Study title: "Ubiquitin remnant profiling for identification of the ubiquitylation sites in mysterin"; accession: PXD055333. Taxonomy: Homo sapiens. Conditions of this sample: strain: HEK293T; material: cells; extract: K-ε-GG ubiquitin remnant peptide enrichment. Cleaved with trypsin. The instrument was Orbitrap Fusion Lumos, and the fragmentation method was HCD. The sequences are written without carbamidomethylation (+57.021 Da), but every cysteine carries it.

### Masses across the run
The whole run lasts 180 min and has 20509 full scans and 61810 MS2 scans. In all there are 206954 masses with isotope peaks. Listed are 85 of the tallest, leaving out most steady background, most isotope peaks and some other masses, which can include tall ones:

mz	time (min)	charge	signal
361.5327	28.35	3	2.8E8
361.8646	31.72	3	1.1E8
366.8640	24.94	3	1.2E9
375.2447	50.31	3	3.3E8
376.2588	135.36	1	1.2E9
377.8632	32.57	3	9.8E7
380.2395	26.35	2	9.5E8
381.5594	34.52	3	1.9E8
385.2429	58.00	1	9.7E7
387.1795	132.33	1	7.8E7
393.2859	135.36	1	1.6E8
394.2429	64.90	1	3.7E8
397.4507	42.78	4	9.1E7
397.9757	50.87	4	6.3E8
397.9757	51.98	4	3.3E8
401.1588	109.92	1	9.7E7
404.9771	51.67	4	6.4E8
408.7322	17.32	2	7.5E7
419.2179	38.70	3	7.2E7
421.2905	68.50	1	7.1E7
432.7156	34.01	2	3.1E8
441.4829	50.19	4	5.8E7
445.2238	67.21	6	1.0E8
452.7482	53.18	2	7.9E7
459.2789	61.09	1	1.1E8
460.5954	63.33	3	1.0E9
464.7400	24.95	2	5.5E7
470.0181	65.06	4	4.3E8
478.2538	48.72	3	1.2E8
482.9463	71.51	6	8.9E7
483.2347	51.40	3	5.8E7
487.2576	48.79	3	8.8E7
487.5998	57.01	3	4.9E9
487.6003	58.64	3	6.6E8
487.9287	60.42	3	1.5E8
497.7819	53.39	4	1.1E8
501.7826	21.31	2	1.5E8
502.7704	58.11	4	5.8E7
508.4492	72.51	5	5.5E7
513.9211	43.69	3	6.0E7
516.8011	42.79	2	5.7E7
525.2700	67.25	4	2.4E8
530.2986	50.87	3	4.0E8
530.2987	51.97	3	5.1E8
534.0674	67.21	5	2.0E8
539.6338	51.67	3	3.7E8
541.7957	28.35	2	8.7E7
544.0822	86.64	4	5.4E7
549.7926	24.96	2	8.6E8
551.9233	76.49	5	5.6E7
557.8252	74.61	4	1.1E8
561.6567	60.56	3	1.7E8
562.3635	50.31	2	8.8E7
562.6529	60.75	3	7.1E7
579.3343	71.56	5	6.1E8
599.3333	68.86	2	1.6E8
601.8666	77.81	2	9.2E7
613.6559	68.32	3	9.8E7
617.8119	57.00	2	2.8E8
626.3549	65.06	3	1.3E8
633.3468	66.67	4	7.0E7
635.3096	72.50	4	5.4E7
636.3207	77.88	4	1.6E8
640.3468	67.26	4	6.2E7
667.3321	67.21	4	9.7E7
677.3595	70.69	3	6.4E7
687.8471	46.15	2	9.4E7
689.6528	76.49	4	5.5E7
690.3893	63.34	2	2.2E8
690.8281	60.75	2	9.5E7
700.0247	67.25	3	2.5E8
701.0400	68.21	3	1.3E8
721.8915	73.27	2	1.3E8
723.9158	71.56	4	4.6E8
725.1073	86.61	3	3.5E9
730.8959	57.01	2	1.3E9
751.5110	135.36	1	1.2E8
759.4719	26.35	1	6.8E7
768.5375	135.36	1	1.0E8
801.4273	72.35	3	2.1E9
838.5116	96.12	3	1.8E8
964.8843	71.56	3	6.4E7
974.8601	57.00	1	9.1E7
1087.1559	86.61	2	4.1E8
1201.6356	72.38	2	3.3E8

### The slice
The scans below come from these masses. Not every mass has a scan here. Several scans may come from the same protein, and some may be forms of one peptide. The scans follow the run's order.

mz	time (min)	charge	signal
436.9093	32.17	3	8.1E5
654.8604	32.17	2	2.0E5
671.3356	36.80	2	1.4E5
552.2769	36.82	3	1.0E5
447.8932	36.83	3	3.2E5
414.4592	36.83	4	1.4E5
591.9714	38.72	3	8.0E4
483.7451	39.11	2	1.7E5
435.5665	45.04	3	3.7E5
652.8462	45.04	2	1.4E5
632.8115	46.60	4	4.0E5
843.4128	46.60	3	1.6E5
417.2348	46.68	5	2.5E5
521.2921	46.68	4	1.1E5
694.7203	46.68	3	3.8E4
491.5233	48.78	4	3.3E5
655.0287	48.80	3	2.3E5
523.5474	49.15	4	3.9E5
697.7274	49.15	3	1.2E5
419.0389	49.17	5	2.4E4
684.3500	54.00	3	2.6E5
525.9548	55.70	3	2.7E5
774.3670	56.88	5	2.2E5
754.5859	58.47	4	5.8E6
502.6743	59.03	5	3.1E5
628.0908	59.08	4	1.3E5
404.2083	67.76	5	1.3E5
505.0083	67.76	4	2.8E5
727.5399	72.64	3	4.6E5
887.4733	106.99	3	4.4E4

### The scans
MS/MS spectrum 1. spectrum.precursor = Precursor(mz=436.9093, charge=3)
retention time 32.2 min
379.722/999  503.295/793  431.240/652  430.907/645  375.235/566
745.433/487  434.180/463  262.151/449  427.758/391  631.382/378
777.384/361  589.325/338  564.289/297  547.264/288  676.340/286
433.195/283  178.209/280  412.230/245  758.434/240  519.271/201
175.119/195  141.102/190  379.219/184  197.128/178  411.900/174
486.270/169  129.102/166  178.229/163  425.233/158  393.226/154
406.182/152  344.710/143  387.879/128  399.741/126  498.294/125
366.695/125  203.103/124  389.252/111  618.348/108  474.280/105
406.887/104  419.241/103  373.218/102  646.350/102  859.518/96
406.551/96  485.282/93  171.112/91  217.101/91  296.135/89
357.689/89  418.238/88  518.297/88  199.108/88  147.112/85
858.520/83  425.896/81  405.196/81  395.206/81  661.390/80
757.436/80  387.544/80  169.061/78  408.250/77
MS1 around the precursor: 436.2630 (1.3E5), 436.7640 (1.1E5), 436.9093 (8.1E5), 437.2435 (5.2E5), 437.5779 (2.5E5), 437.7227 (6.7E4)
Annotated peaks: [(169.061, "b(2)-NH3+"), (175.119, "y(1)+"), (217.101, "b(4)-H2O++"), (262.151, "y(2)+"), (296.135, "b(3)-H2O+"), (373.218, "y(5)++"), (375.235, "y(3)+"), (395.206, "b(6)-NH3++"), (430.907, "precursor-H2O+++"), (431.240, "precursor-H2O+++ iso1"), (433.195, "b(4)-H2O+"), (434.180, "b(4)-NH3+"), (485.282, "y(4)-H2O+"), (486.270, "y(4)-NH3+"), (498.294, "y(7)++"), (503.295, "y(4)+"), (547.264, "b(5)-NH3+"), (564.289, "b(5)+"), (745.433, "y(5)+"), (858.520, "y(6)+")]
Sequence: QGQHIK(gg)QLSR
Confidence: 0.99
Close rivals: nothing close
From: Insulin-like growth factor 2 mRNA-binding protein 3 (IGF2BP3, O00425)

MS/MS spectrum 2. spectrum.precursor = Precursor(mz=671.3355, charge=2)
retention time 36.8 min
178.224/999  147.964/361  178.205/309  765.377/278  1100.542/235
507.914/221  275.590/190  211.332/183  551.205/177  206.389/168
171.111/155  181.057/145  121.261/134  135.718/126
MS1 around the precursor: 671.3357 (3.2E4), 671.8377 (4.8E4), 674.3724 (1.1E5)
Annotated peaks: [(171.111, "b(2)+"), (765.377, "y(6)+"), (1100.542, "y(9)+")]
Sequence: VAASTFSSDSK(gg)K
Confidence: 0.85
Close rivals: VAASTFSSDSKK(gg) (0.05)
The site of the modification is ambiguous.
From: U3 small nucleolar RNA-associated protein 18 homolog (UTP18, Q9Y5J1)

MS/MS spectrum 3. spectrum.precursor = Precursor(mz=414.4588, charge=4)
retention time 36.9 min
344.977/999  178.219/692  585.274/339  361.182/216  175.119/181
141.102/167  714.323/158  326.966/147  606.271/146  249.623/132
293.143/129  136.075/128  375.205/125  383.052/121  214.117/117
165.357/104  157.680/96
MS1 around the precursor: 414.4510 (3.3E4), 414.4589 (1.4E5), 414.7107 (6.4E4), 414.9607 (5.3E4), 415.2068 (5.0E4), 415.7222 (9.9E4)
Annotated peaks: [(175.119, "y(1)+"), (249.623, "y(4)++"), (293.143, "y(5)++"), (361.182, "y(3)+"), (585.274, "y(5)+"), (606.271, "y(11)-NH3++"), (714.323, "y(6)+")]
Sequence: IAK(gg)QSGELESHADR
Confidence: 0.90
Close rivals: nothing close
From: Centrosomal protein of 68 kDa (CEP68, Q76N32)

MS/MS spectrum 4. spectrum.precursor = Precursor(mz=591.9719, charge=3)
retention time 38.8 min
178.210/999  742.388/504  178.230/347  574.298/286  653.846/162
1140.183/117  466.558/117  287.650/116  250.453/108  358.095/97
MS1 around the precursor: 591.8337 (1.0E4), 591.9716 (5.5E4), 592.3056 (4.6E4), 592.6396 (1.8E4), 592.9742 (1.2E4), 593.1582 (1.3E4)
Annotated peaks: [(287.650, "y(5)++"), (574.298, "y(5)+"), (653.846, "y(11)++"), (742.388, "y(7)+")]
Sequence: AGAGPGGPPQK(gg)PAPSSQR
Confidence: 0.60
Close rivals: nothing close
From: U3 small nucleolar RNA-associated protein 18 homolog (UTP18, Q9Y5J1), if the peptide is right

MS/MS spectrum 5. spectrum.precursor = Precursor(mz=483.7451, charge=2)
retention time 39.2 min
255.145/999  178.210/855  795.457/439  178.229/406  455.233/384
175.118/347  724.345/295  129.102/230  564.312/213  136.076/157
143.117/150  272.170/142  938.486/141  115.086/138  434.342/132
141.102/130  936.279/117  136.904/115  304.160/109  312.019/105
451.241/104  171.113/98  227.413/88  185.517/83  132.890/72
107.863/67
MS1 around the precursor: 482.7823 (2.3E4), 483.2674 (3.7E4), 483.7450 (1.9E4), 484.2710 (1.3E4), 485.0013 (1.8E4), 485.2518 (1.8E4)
Annotated peaks: -
Sequence: no peptide assigned

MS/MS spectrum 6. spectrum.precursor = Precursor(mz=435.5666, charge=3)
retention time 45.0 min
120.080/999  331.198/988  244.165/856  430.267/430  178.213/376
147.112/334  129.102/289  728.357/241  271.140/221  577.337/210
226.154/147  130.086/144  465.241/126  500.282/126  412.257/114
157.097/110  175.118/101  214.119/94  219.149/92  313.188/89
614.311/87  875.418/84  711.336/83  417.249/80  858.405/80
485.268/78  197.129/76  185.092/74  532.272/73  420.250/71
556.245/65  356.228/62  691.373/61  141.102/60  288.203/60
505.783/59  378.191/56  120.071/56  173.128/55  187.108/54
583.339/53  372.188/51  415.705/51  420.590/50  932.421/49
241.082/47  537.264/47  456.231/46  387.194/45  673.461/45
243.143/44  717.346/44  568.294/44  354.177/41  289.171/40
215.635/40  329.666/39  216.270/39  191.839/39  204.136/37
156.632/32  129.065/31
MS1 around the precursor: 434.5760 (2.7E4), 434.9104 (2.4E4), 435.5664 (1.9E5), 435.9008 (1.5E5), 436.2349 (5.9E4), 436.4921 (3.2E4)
Annotated peaks: [(120.080, "imm. F"), (129.102, "y(1)-H2O+"), (130.086, "y(1)-NH3+"), (147.112, "y(1)+"), (157.097, "y(3)-H2O++"), (185.092, "internal SP"), (187.108, "internal VS"), (215.635, "y(4)++"), (226.154, "y(2)-H2O+"), (243.143, "b(3)++"), (244.165, "y(2)+"), (289.171, "y(5)++"), (313.188, "y(3)-H2O+"), (331.198, "y(3)+"), (354.177, "internal K(gg)E-H2O"), (356.228, "b(2)+"), (372.188, "internal K(gg)E"), (412.257, "y(4)-H2O+"), (430.267, "y(4)+"), (485.268, "b(3)+"), (577.337, "y(5)+"), (614.311, "b(4)+"), (691.373, "y(6)+"), (711.336, "b(5)-NH3+"), (728.357, "b(5)+"), (858.405, "b(6)-NH3+"), (875.418, "b(6)+"), (932.421, "y(8)-NH3+")]
Sequence: IK(gg)EENFVSPK
Confidence: 0.99
Close rivals: nothing close
From: Insulin-like growth factor 2 mRNA-binding protein 3 (IGF2BP3, O00425)

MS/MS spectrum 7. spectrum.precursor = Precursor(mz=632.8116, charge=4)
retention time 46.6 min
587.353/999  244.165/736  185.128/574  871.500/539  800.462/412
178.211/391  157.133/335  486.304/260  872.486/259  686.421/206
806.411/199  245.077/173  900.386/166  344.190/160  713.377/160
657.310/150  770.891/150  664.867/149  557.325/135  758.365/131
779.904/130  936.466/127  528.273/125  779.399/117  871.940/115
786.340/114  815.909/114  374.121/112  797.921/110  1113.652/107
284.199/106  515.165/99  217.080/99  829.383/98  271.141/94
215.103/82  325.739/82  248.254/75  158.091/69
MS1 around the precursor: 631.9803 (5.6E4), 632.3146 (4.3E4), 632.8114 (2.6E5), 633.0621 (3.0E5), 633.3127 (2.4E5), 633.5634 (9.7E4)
Annotated peaks: [(157.133, "a(2)+"), (185.128, "b(2)+"), (215.103, "internal VD"), (217.080, "internal DE-CO"), (244.165, "y(2)+"), (245.077, "internal DE"), (284.199, "b(3)+"), (374.121, "internal DEE"), (486.304, "y(3)+"), (528.273, "b(5)+"), (557.325, "y(8)++"), (587.353, "y(4)+"), (657.310, "b(6)+"), (664.867, "y(10)++"), (686.421, "y(5)+"), (713.377, "y(11)-NH3++"), (770.891, "y(12)-NH3++"), (779.399, "y(12)++"), (779.904, "y(12)++ iso1"), (786.340, "b(7)+"), (800.462, "y(6)+"), (806.411, "y(13)-NH3++"), (871.500, "y(7)+"), (871.940, "y(14)++"), (900.386, "b(8)+"), (936.466, "y(15)++"), (1113.652, "y(8)+")]
Sequence: LAVDEEENADNNTK(gg)ANVTK(gg)PK
Confidence: 0.90
Close rivals: nothing close
From: Transferrin receptor protein 1 (TFRC, P02786)

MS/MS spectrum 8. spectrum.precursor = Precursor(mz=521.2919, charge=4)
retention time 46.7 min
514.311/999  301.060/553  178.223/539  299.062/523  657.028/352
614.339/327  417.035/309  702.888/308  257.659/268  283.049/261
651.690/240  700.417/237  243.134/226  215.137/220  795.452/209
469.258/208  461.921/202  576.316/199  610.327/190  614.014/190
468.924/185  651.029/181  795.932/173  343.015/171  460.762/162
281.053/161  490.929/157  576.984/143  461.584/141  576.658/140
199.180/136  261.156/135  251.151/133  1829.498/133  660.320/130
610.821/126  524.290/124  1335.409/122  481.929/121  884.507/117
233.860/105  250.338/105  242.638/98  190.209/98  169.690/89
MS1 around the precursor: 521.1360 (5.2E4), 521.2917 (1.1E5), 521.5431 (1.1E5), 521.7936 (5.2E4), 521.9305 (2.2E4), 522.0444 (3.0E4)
Annotated peaks: [(215.137, "a(2)+"), (243.134, "b(2)+"), (251.151, "internal LH"), (257.659, "y(3)++"), (460.762, "y(15)++++"), (461.584, "b(12)+++"), (461.921, "b(12)+++ iso1"), (468.924, "y(11)+++"), (469.258, "y(11)+++ iso1"), (514.311, "y(3)+"), (524.290, "y(8)-H2O++"), (576.316, "y(14)+++"), (614.014, "y(15)+++"), (614.339, "b(11)-H2O++"), (657.028, "y(16)+++"), (700.417, "y(5)+"), (702.888, "y(11)++"), (795.452, "y(13)++")]
Sequence: IELHGKPIEVEHSVPK(gg)R
Confidence: 0.90
Close rivals: nothing close
From: Insulin-like growth factor 2 mRNA-binding protein 3 (IGF2BP3, O00425)

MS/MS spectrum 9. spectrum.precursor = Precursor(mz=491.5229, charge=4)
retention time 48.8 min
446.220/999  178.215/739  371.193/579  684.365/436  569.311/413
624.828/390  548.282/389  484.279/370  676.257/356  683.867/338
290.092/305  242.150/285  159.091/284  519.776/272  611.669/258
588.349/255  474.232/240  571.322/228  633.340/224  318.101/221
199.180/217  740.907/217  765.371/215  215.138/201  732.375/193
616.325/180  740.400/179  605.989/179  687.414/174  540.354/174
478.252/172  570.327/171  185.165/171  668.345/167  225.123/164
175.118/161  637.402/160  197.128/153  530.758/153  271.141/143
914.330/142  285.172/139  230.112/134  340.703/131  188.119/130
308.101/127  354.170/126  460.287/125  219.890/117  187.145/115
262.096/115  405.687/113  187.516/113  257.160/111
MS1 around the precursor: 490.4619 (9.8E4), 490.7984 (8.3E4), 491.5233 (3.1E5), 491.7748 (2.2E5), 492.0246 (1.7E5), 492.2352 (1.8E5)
Annotated peaks: [(225.123, "b(2)-NH3+"), (242.150, "b(2)+"), (257.160, "y(2)-H2O+"), (354.170, "b(3)-NH3+"), (371.193, "b(3)+"), (484.279, "b(4)+"), (519.776, "y(7)++"), (569.311, "y(8)++"), (571.322, "internal TQVK(gg)"), (624.828, "y(9)-NH3++"), (633.340, "y(9)++"), (668.345, "y(5)+"), (683.867, "y(10)++"), (684.365, "y(10)++ iso1"), (740.400, "y(11)++"), (740.907, "y(11)++ iso1")]
Sequence: IQEILTQVK(gg)QHQQQK
Confidence: 0.98
Close rivals: nothing close
From: Insulin-like growth factor 2 mRNA-binding protein 3 (IGF2BP3, O00425)

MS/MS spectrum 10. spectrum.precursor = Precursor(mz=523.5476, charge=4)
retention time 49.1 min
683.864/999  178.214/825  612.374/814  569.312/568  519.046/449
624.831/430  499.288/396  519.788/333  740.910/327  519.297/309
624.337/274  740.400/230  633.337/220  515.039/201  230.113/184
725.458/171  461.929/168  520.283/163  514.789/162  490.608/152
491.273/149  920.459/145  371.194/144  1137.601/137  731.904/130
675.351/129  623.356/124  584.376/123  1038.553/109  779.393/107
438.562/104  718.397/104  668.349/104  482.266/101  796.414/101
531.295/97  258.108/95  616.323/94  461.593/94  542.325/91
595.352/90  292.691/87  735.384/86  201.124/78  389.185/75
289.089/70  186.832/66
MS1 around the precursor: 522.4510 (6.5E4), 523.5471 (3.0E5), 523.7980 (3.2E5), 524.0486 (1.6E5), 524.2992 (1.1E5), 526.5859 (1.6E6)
Against scan 9, this peptide measures about 128.10 Da heavier. Recurring here: that scan's y(5)+, y(8)++, y(9)++, y(10)++ and y(11)++. Shifted by that mass: that scan's b(3)+ to 499.288 (b(4)+ here), b(4)+ to 612.374 (b(5)+ here).
Annotated peaks: [(230.113, "internal TQ"), (258.108, "internal QE"), (371.194, "internal IQE"), (482.266, "b(4)-NH3+"), (499.288, "b(4)+"), (519.046, "precursor-H2O++++"), (519.297, "precursor-NH3++++"), (531.295, "y(4)+"), (569.312, "y(8)++"), (584.376, "a(5)+"), (595.352, "b(5)-NH3+"), (612.374, "b(5)+"), (624.831, "y(9)-NH3++"), (633.337, "y(9)++"), (668.349, "y(5)+"), (675.351, "y(10)-NH3++"), (683.864, "y(10)++"), (725.458, "b(6)+"), (731.904, "y(11)-NH3++"), (740.400, "y(11)++"), (779.393, "y(6)-NH3+"), (796.414, "y(6)+"), (1038.553, "y(7)+"), (1137.601, "y(8)+")]
Sequence: KIQEILTQVK(gg)QHQQQK
Confidence: 0.99
Close rivals: nothing close
From: Insulin-like growth factor 2 mRNA-binding protein 3 (IGF2BP3, O00425)

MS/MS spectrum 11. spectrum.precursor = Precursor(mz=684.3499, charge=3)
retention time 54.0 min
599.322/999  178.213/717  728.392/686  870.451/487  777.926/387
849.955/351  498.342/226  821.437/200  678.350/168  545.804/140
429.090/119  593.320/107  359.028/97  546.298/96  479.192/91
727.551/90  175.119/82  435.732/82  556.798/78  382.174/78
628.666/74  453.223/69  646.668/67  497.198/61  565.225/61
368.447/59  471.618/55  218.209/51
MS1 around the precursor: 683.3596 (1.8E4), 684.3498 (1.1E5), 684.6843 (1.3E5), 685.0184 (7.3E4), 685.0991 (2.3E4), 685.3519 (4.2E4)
Annotated peaks: [(175.119, "y(1)+"), (435.732, "y(7)++"), (479.192, "b(6)-H2O+"), (497.198, "b(6)+"), (498.342, "y(4)+"), (556.798, "y(8)++"), (599.322, "y(15)+++"), (678.350, "precursor-H2O+++"), (728.392, "y(11)++"), (777.926, "y(12)++"), (821.437, "y(13)++"), (849.955, "y(14)++"), (870.451, "y(7)+")]
Sequence: (pyro)-QGSPGSVSKQK(gg)PCDLPLR
Confidence: 0.60
Close rivals: (pyro)-QGSPGSVSK(gg)QKPCDLPLR (0.30)
The site of the modification is ambiguous.
From: Insulin-like growth factor 2 mRNA-binding protein 3 (IGF2BP3, O00425)

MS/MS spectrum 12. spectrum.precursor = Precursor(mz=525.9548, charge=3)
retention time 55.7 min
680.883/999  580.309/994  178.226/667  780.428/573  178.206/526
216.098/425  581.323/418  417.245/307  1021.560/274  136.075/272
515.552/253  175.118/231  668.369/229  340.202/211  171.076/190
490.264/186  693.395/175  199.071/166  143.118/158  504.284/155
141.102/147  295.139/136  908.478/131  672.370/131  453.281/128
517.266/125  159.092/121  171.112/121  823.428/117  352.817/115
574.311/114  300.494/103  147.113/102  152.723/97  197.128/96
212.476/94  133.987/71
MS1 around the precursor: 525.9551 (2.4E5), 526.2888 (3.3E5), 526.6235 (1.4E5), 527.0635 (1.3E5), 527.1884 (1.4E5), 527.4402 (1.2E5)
Annotated peaks: [(136.075, "imm. Y"), (175.118, "y(1)+"), (199.071, "b(2)-NH3+"), (216.098, "b(2)+"), (295.139, "b(3)-H2O+"), (417.245, "y(3)+"), (453.281, "internal PK(gg)I"), (490.264, "b(8)-NH3++"), (580.309, "y(4)+"), (668.369, "b(5)+"), (672.370, "y(10)-NH3++"), (680.883, "y(10)++"), (693.395, "y(5)+"), (780.428, "y(6)+"), (908.478, "y(7)+"), (1021.560, "y(8)+")]
Sequence: TNPK(gg)IQSIYLER
Confidence: 0.99
Close rivals: nothing close
From: U3 small nucleolar RNA-associated protein 18 homolog (UTP18, Q9Y5J1)

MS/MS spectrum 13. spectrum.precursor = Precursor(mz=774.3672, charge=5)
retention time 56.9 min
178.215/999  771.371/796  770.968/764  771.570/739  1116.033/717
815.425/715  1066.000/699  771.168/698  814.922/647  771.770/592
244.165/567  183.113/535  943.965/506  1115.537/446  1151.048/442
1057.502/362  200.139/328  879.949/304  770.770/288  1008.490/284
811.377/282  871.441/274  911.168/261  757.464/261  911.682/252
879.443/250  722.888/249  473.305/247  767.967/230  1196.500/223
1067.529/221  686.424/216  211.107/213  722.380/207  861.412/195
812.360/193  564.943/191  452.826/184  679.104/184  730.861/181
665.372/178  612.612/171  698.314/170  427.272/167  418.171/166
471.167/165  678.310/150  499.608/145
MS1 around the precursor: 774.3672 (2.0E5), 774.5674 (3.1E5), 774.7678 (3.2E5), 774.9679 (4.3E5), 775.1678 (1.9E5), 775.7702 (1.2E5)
Annotated peaks: [(200.139, "a(2)+"), (211.107, "b(2)-NH3+"), (244.165, "y(2)+"), (418.171, "b(8)-H2O++"), (473.305, "y(4)+"), (686.424, "y(6)+"), (722.380, "y(12)++"), (722.888, "y(12)++ iso1"), (757.464, "y(7)+"), (770.770, "precursor-H2O^5"), (770.968, "precursor-NH3^5"), (771.168, "precursor-NH3^5 iso1"), (771.371, "precursor-NH3^5 iso2"), (771.570, "precursor-NH3^5 iso3"), (811.377, "b(14)-NH3++"), (814.922, "y(14)++"), (815.425, "y(14)++ iso1"), (879.443, "y(15)++"), (879.949, "y(15)++ iso1"), (943.965, "y(16)++"), (1008.490, "y(17)++"), (1057.502, "y(18)-NH3++"), (1066.000, "y(18)++"), (1115.537, "y(19)++"), (1116.033, "y(19)++ iso1"), (1151.048, "y(20)++")]
Sequence: QVDGDNSHVEMK(gg)LAVDEEENADNNTK(gg)ANVTKPK
Confidence: 0.35
Close rivals: nothing close
From: Transferrin receptor protein 1 (TFRC, P02786), if the peptide is right

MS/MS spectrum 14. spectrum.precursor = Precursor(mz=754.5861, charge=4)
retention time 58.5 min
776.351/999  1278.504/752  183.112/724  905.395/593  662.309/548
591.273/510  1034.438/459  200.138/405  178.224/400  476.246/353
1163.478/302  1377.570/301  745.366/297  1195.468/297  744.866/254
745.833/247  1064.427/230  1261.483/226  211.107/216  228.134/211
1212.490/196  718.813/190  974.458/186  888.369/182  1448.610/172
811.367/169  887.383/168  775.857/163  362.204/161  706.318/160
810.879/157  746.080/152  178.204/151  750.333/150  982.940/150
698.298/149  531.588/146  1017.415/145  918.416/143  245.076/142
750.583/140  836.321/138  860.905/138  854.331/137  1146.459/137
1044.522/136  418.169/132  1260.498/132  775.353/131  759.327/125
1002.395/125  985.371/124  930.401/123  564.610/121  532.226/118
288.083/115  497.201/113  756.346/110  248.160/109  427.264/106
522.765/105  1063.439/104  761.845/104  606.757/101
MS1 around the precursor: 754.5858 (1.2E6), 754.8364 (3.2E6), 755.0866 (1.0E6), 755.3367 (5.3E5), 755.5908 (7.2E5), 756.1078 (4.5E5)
Annotated peaks: [(200.138, "a(2)+"), (211.107, "b(2)-NH3+"), (228.134, "b(2)+"), (245.076, "internal DE"), (248.160, "y(2)+"), (288.083, "internal DGD"), (362.204, "y(3)+"), (418.169, "b(8)-H2O++"), (427.264, "internal K(gg)LA"), (476.246, "y(4)+"), (497.201, "b(5)-H2O+"), (532.226, "b(10)-H2O++"), (591.273, "y(5)+"), (662.309, "y(6)+"), (718.813, "b(12)-H2O++"), (750.333, "precursor-NH3++++"), (750.583, "precursor-NH3++++ iso1"), (759.327, "y(7)-NH3+"), (775.353, "b(13)-H2O++"), (775.857, "b(13)-H2O++ iso1"), (776.351, "y(7)+"), (810.879, "b(14)-H2O++"), (811.367, "b(14)-NH3++"), (836.321, "b(8)-NH3+"), (860.905, "b(15)-NH3++"), (887.383, "y(8)-H2O+"), (888.369, "y(8)-NH3+"), (905.395, "y(8)+"), (918.416, "b(16)-NH3++"), (982.940, "b(17)-NH3++"), (1017.415, "y(9)-NH3+"), (1034.438, "y(9)+"), (1063.439, "b(10)-H2O+"), (1064.427, "b(10)-NH3+"), (1146.459, "y(10)-NH3+"), (1163.478, "y(10)+"), (1195.468, "b(11)-NH3+"), (1212.490, "b(11)+"), (1260.498, "y(11)-H2O+"), (1261.483, "y(11)-NH3+"), (1278.504, "y(11)+"), (1377.570, "y(12)+"), (1448.610, "y(13)+")]
Sequence: QVDGDNSHVEMK(gg)LAVDEEENADNNTK
Confidence: 0.99
Close rivals: nothing close
From: Transferrin receptor protein 1 (TFRC, P02786)

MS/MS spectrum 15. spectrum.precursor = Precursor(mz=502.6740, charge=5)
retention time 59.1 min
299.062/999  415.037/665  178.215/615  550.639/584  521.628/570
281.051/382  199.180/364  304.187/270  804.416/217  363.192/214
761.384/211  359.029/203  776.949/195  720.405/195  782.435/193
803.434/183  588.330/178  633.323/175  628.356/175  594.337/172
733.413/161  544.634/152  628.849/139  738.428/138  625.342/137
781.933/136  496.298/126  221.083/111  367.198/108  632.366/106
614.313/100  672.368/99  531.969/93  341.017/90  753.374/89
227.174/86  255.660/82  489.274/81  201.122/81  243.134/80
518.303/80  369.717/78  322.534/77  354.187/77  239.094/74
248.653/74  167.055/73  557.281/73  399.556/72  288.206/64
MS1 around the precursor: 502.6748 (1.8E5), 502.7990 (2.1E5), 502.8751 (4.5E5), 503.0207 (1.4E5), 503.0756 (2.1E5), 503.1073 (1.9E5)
Annotated peaks: [(248.653, "y(4)++"), (288.206, "y(2)+"), (322.534, "y(8)+++"), (369.717, "y(6)++"), (489.274, "y(11)+++"), (496.298, "y(4)+"), (521.628, "y(12)+++"), (550.639, "y(13)+++"), (614.313, "b(5)+"), (625.342, "y(5)+"), (720.405, "y(6)-H2O+"), (733.413, "y(11)++"), (738.428, "y(6)+"), (761.384, "b(6)+"), (781.933, "y(12)++"), (782.435, "y(12)++ iso1")]
Sequence: IKEENFVSPK(gg)EEVKLEAHIR
Confidence: 0.85
Close rivals: IKEENFVSPKEEVK(gg)LEAHIR (0.15)
The site of the modification is ambiguous.
From: Insulin-like growth factor 2 mRNA-binding protein 3 (IGF2BP3, O00425)

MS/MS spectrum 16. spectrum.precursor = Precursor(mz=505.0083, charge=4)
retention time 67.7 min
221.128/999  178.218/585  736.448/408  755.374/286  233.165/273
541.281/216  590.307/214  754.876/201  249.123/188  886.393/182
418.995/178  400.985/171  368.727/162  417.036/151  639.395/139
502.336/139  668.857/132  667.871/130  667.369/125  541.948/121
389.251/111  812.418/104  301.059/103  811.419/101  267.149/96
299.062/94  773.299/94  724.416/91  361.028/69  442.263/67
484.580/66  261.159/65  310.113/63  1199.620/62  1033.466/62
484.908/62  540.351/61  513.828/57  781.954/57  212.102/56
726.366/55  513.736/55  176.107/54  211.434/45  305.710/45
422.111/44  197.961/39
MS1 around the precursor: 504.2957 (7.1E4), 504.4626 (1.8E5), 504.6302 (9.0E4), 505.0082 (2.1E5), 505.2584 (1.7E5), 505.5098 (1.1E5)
Annotated peaks: [(221.128, "a(2)+"), (233.165, "internal FI-CO"), (249.123, "b(2)+"), (261.159, "internal FI"), (310.113, "internal GDH"), (368.727, "y(5)++"), (389.251, "y(2)+"), (442.263, "y(6)++"), (484.580, "y(11)+++"), (502.336, "y(3)+"), (541.281, "y(13)+++"), (590.307, "y(14)+++"), (639.395, "y(4)+"), (668.857, "y(10)++"), (726.366, "y(11)++"), (736.448, "y(5)+"), (754.876, "y(12)++"), (755.374, "y(12)++ iso1"), (811.419, "y(13)++")]
Sequence: TFFIGDHANMFPHLK(gg)K
Confidence: 0.95
Close rivals: nothing close
From: UDP-N-acetylglucosamine--peptide N-acetylglucosaminyltransferase 110 kDa subunit (OGT, O15294)

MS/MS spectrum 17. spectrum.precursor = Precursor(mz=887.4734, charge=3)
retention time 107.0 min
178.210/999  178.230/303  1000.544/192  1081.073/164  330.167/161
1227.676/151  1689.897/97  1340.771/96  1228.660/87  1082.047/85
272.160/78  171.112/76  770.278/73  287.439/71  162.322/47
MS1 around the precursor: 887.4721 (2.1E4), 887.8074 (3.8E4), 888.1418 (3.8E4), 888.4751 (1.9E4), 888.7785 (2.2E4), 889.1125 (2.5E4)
Annotated peaks: [(171.112, "b(2)+"), (272.160, "b(3)+"), (330.167, "internal TLD"), (1000.544, "y(8)+"), (1081.073, "y(18)++"), (1227.676, "y(10)+"), (1340.771, "y(11)+"), (1689.897, "y(14)+")]
Sequence: AVTLDPNFLDAYINLGNVLK(gg)EAR
Confidence: 0.90
Close rivals: nothing close
From: UDP-N-acetylglucosamine--peptide N-acetylglucosaminyltransferase 110 kDa subunit (OGT, O15294)

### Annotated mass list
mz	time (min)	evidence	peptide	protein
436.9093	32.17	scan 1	QGQHIK(gg)QLSR	IGF2BP3
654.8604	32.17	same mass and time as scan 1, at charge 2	QGQHIK(gg)QLSR	IGF2BP3
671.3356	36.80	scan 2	VAASTFSSDSK(gg)K (site uncertain)	UTP18
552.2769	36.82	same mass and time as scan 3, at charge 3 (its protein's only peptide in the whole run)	IAK(gg)QSGELESHADR	CEP68 (rests on one peptide)
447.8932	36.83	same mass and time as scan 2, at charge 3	VAASTFSSDSK(gg)K (site uncertain)	UTP18
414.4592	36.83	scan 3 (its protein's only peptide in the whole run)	IAK(gg)QSGELESHADR	CEP68 (rests on one peptide)
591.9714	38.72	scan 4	AGAGPGGPPQK(gg)PAPSSQR (uncertain)	UTP18, if the peptide is right
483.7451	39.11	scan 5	unknown	-
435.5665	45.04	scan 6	IK(gg)EENFVSPK	IGF2BP3
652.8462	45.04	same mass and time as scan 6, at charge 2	IK(gg)EENFVSPK	IGF2BP3
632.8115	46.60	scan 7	LAVDEEENADNNTK(gg)ANVTK(gg)PK	TFRC
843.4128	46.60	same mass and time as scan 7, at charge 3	LAVDEEENADNNTK(gg)ANVTK(gg)PK	TFRC
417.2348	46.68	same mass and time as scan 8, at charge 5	IELHGKPIEVEHSVPK(gg)R	IGF2BP3
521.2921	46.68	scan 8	IELHGKPIEVEHSVPK(gg)R	IGF2BP3
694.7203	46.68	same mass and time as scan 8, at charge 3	IELHGKPIEVEHSVPK(gg)R	IGF2BP3
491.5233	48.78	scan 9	IQEILTQVK(gg)QHQQQK	IGF2BP3
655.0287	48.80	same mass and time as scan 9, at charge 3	IQEILTQVK(gg)QHQQQK	IGF2BP3
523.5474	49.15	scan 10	KIQEILTQVK(gg)QHQQQK	IGF2BP3
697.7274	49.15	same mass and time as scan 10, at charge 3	KIQEILTQVK(gg)QHQQQK	IGF2BP3
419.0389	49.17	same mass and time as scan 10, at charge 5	KIQEILTQVK(gg)QHQQQK	IGF2BP3
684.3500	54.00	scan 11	(pyro)-QGSPGSVSKQK(gg)PCDLPLR (site uncertain)	IGF2BP3
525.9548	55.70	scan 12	TNPK(gg)IQSIYLER	UTP18
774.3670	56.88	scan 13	QVDGDNSHVEMK(gg)LAVDEEENADNNTK(gg)ANVTKPK (only a guess)	TFRC, if the peptide is right
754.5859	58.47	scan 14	QVDGDNSHVEMK(gg)LAVDEEENADNNTK	TFRC
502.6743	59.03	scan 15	IKEENFVSPK(gg)EEVKLEAHIR (site uncertain)	IGF2BP3
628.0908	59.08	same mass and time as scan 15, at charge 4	IKEENFVSPK(gg)EEVKLEAHIR (site uncertain)	IGF2BP3
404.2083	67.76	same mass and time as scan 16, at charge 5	TFFIGDHANMFPHLK(gg)K	OGT
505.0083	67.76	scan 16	TFFIGDHANMFPHLK(gg)K	OGT
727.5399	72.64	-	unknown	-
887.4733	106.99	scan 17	AVTLDPNFLDAYINLGNVLK(gg)EAR	OGT

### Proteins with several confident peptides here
- Scans 1, 6, 8, 9, 10, 11 and 15: 7 peptides of Insulin-like growth factor 2 mRNA-binding protein 3 (IGF2BP3, O00425). These scans cover residues 61-77, 182-199, 424-433, 474-493 and 552-567 of its 579 residues.
- Scans 2 and 12: 2 peptides of U3 small nucleolar RNA-associated protein 18 homolog (UTP18, Q9Y5J1). These scans cover residues 284-295 and 385-396 of its 556 residues. Scan 4 may belong here too.
- Scans 7 and 14: 2 peptides of Transferrin receptor protein 1 (TFRC, P02786). These scans cover residues 28-60 of its 760 residues. Scan 13 may belong here too.
- Scans 16 and 17: 2 peptides of UDP-N-acetylglucosamine--peptide N-acetylglucosaminyltransferase 110 kDa subunit (OGT, O15294). These scans cover residues 217-239 and 702-717 of its 1046 residues.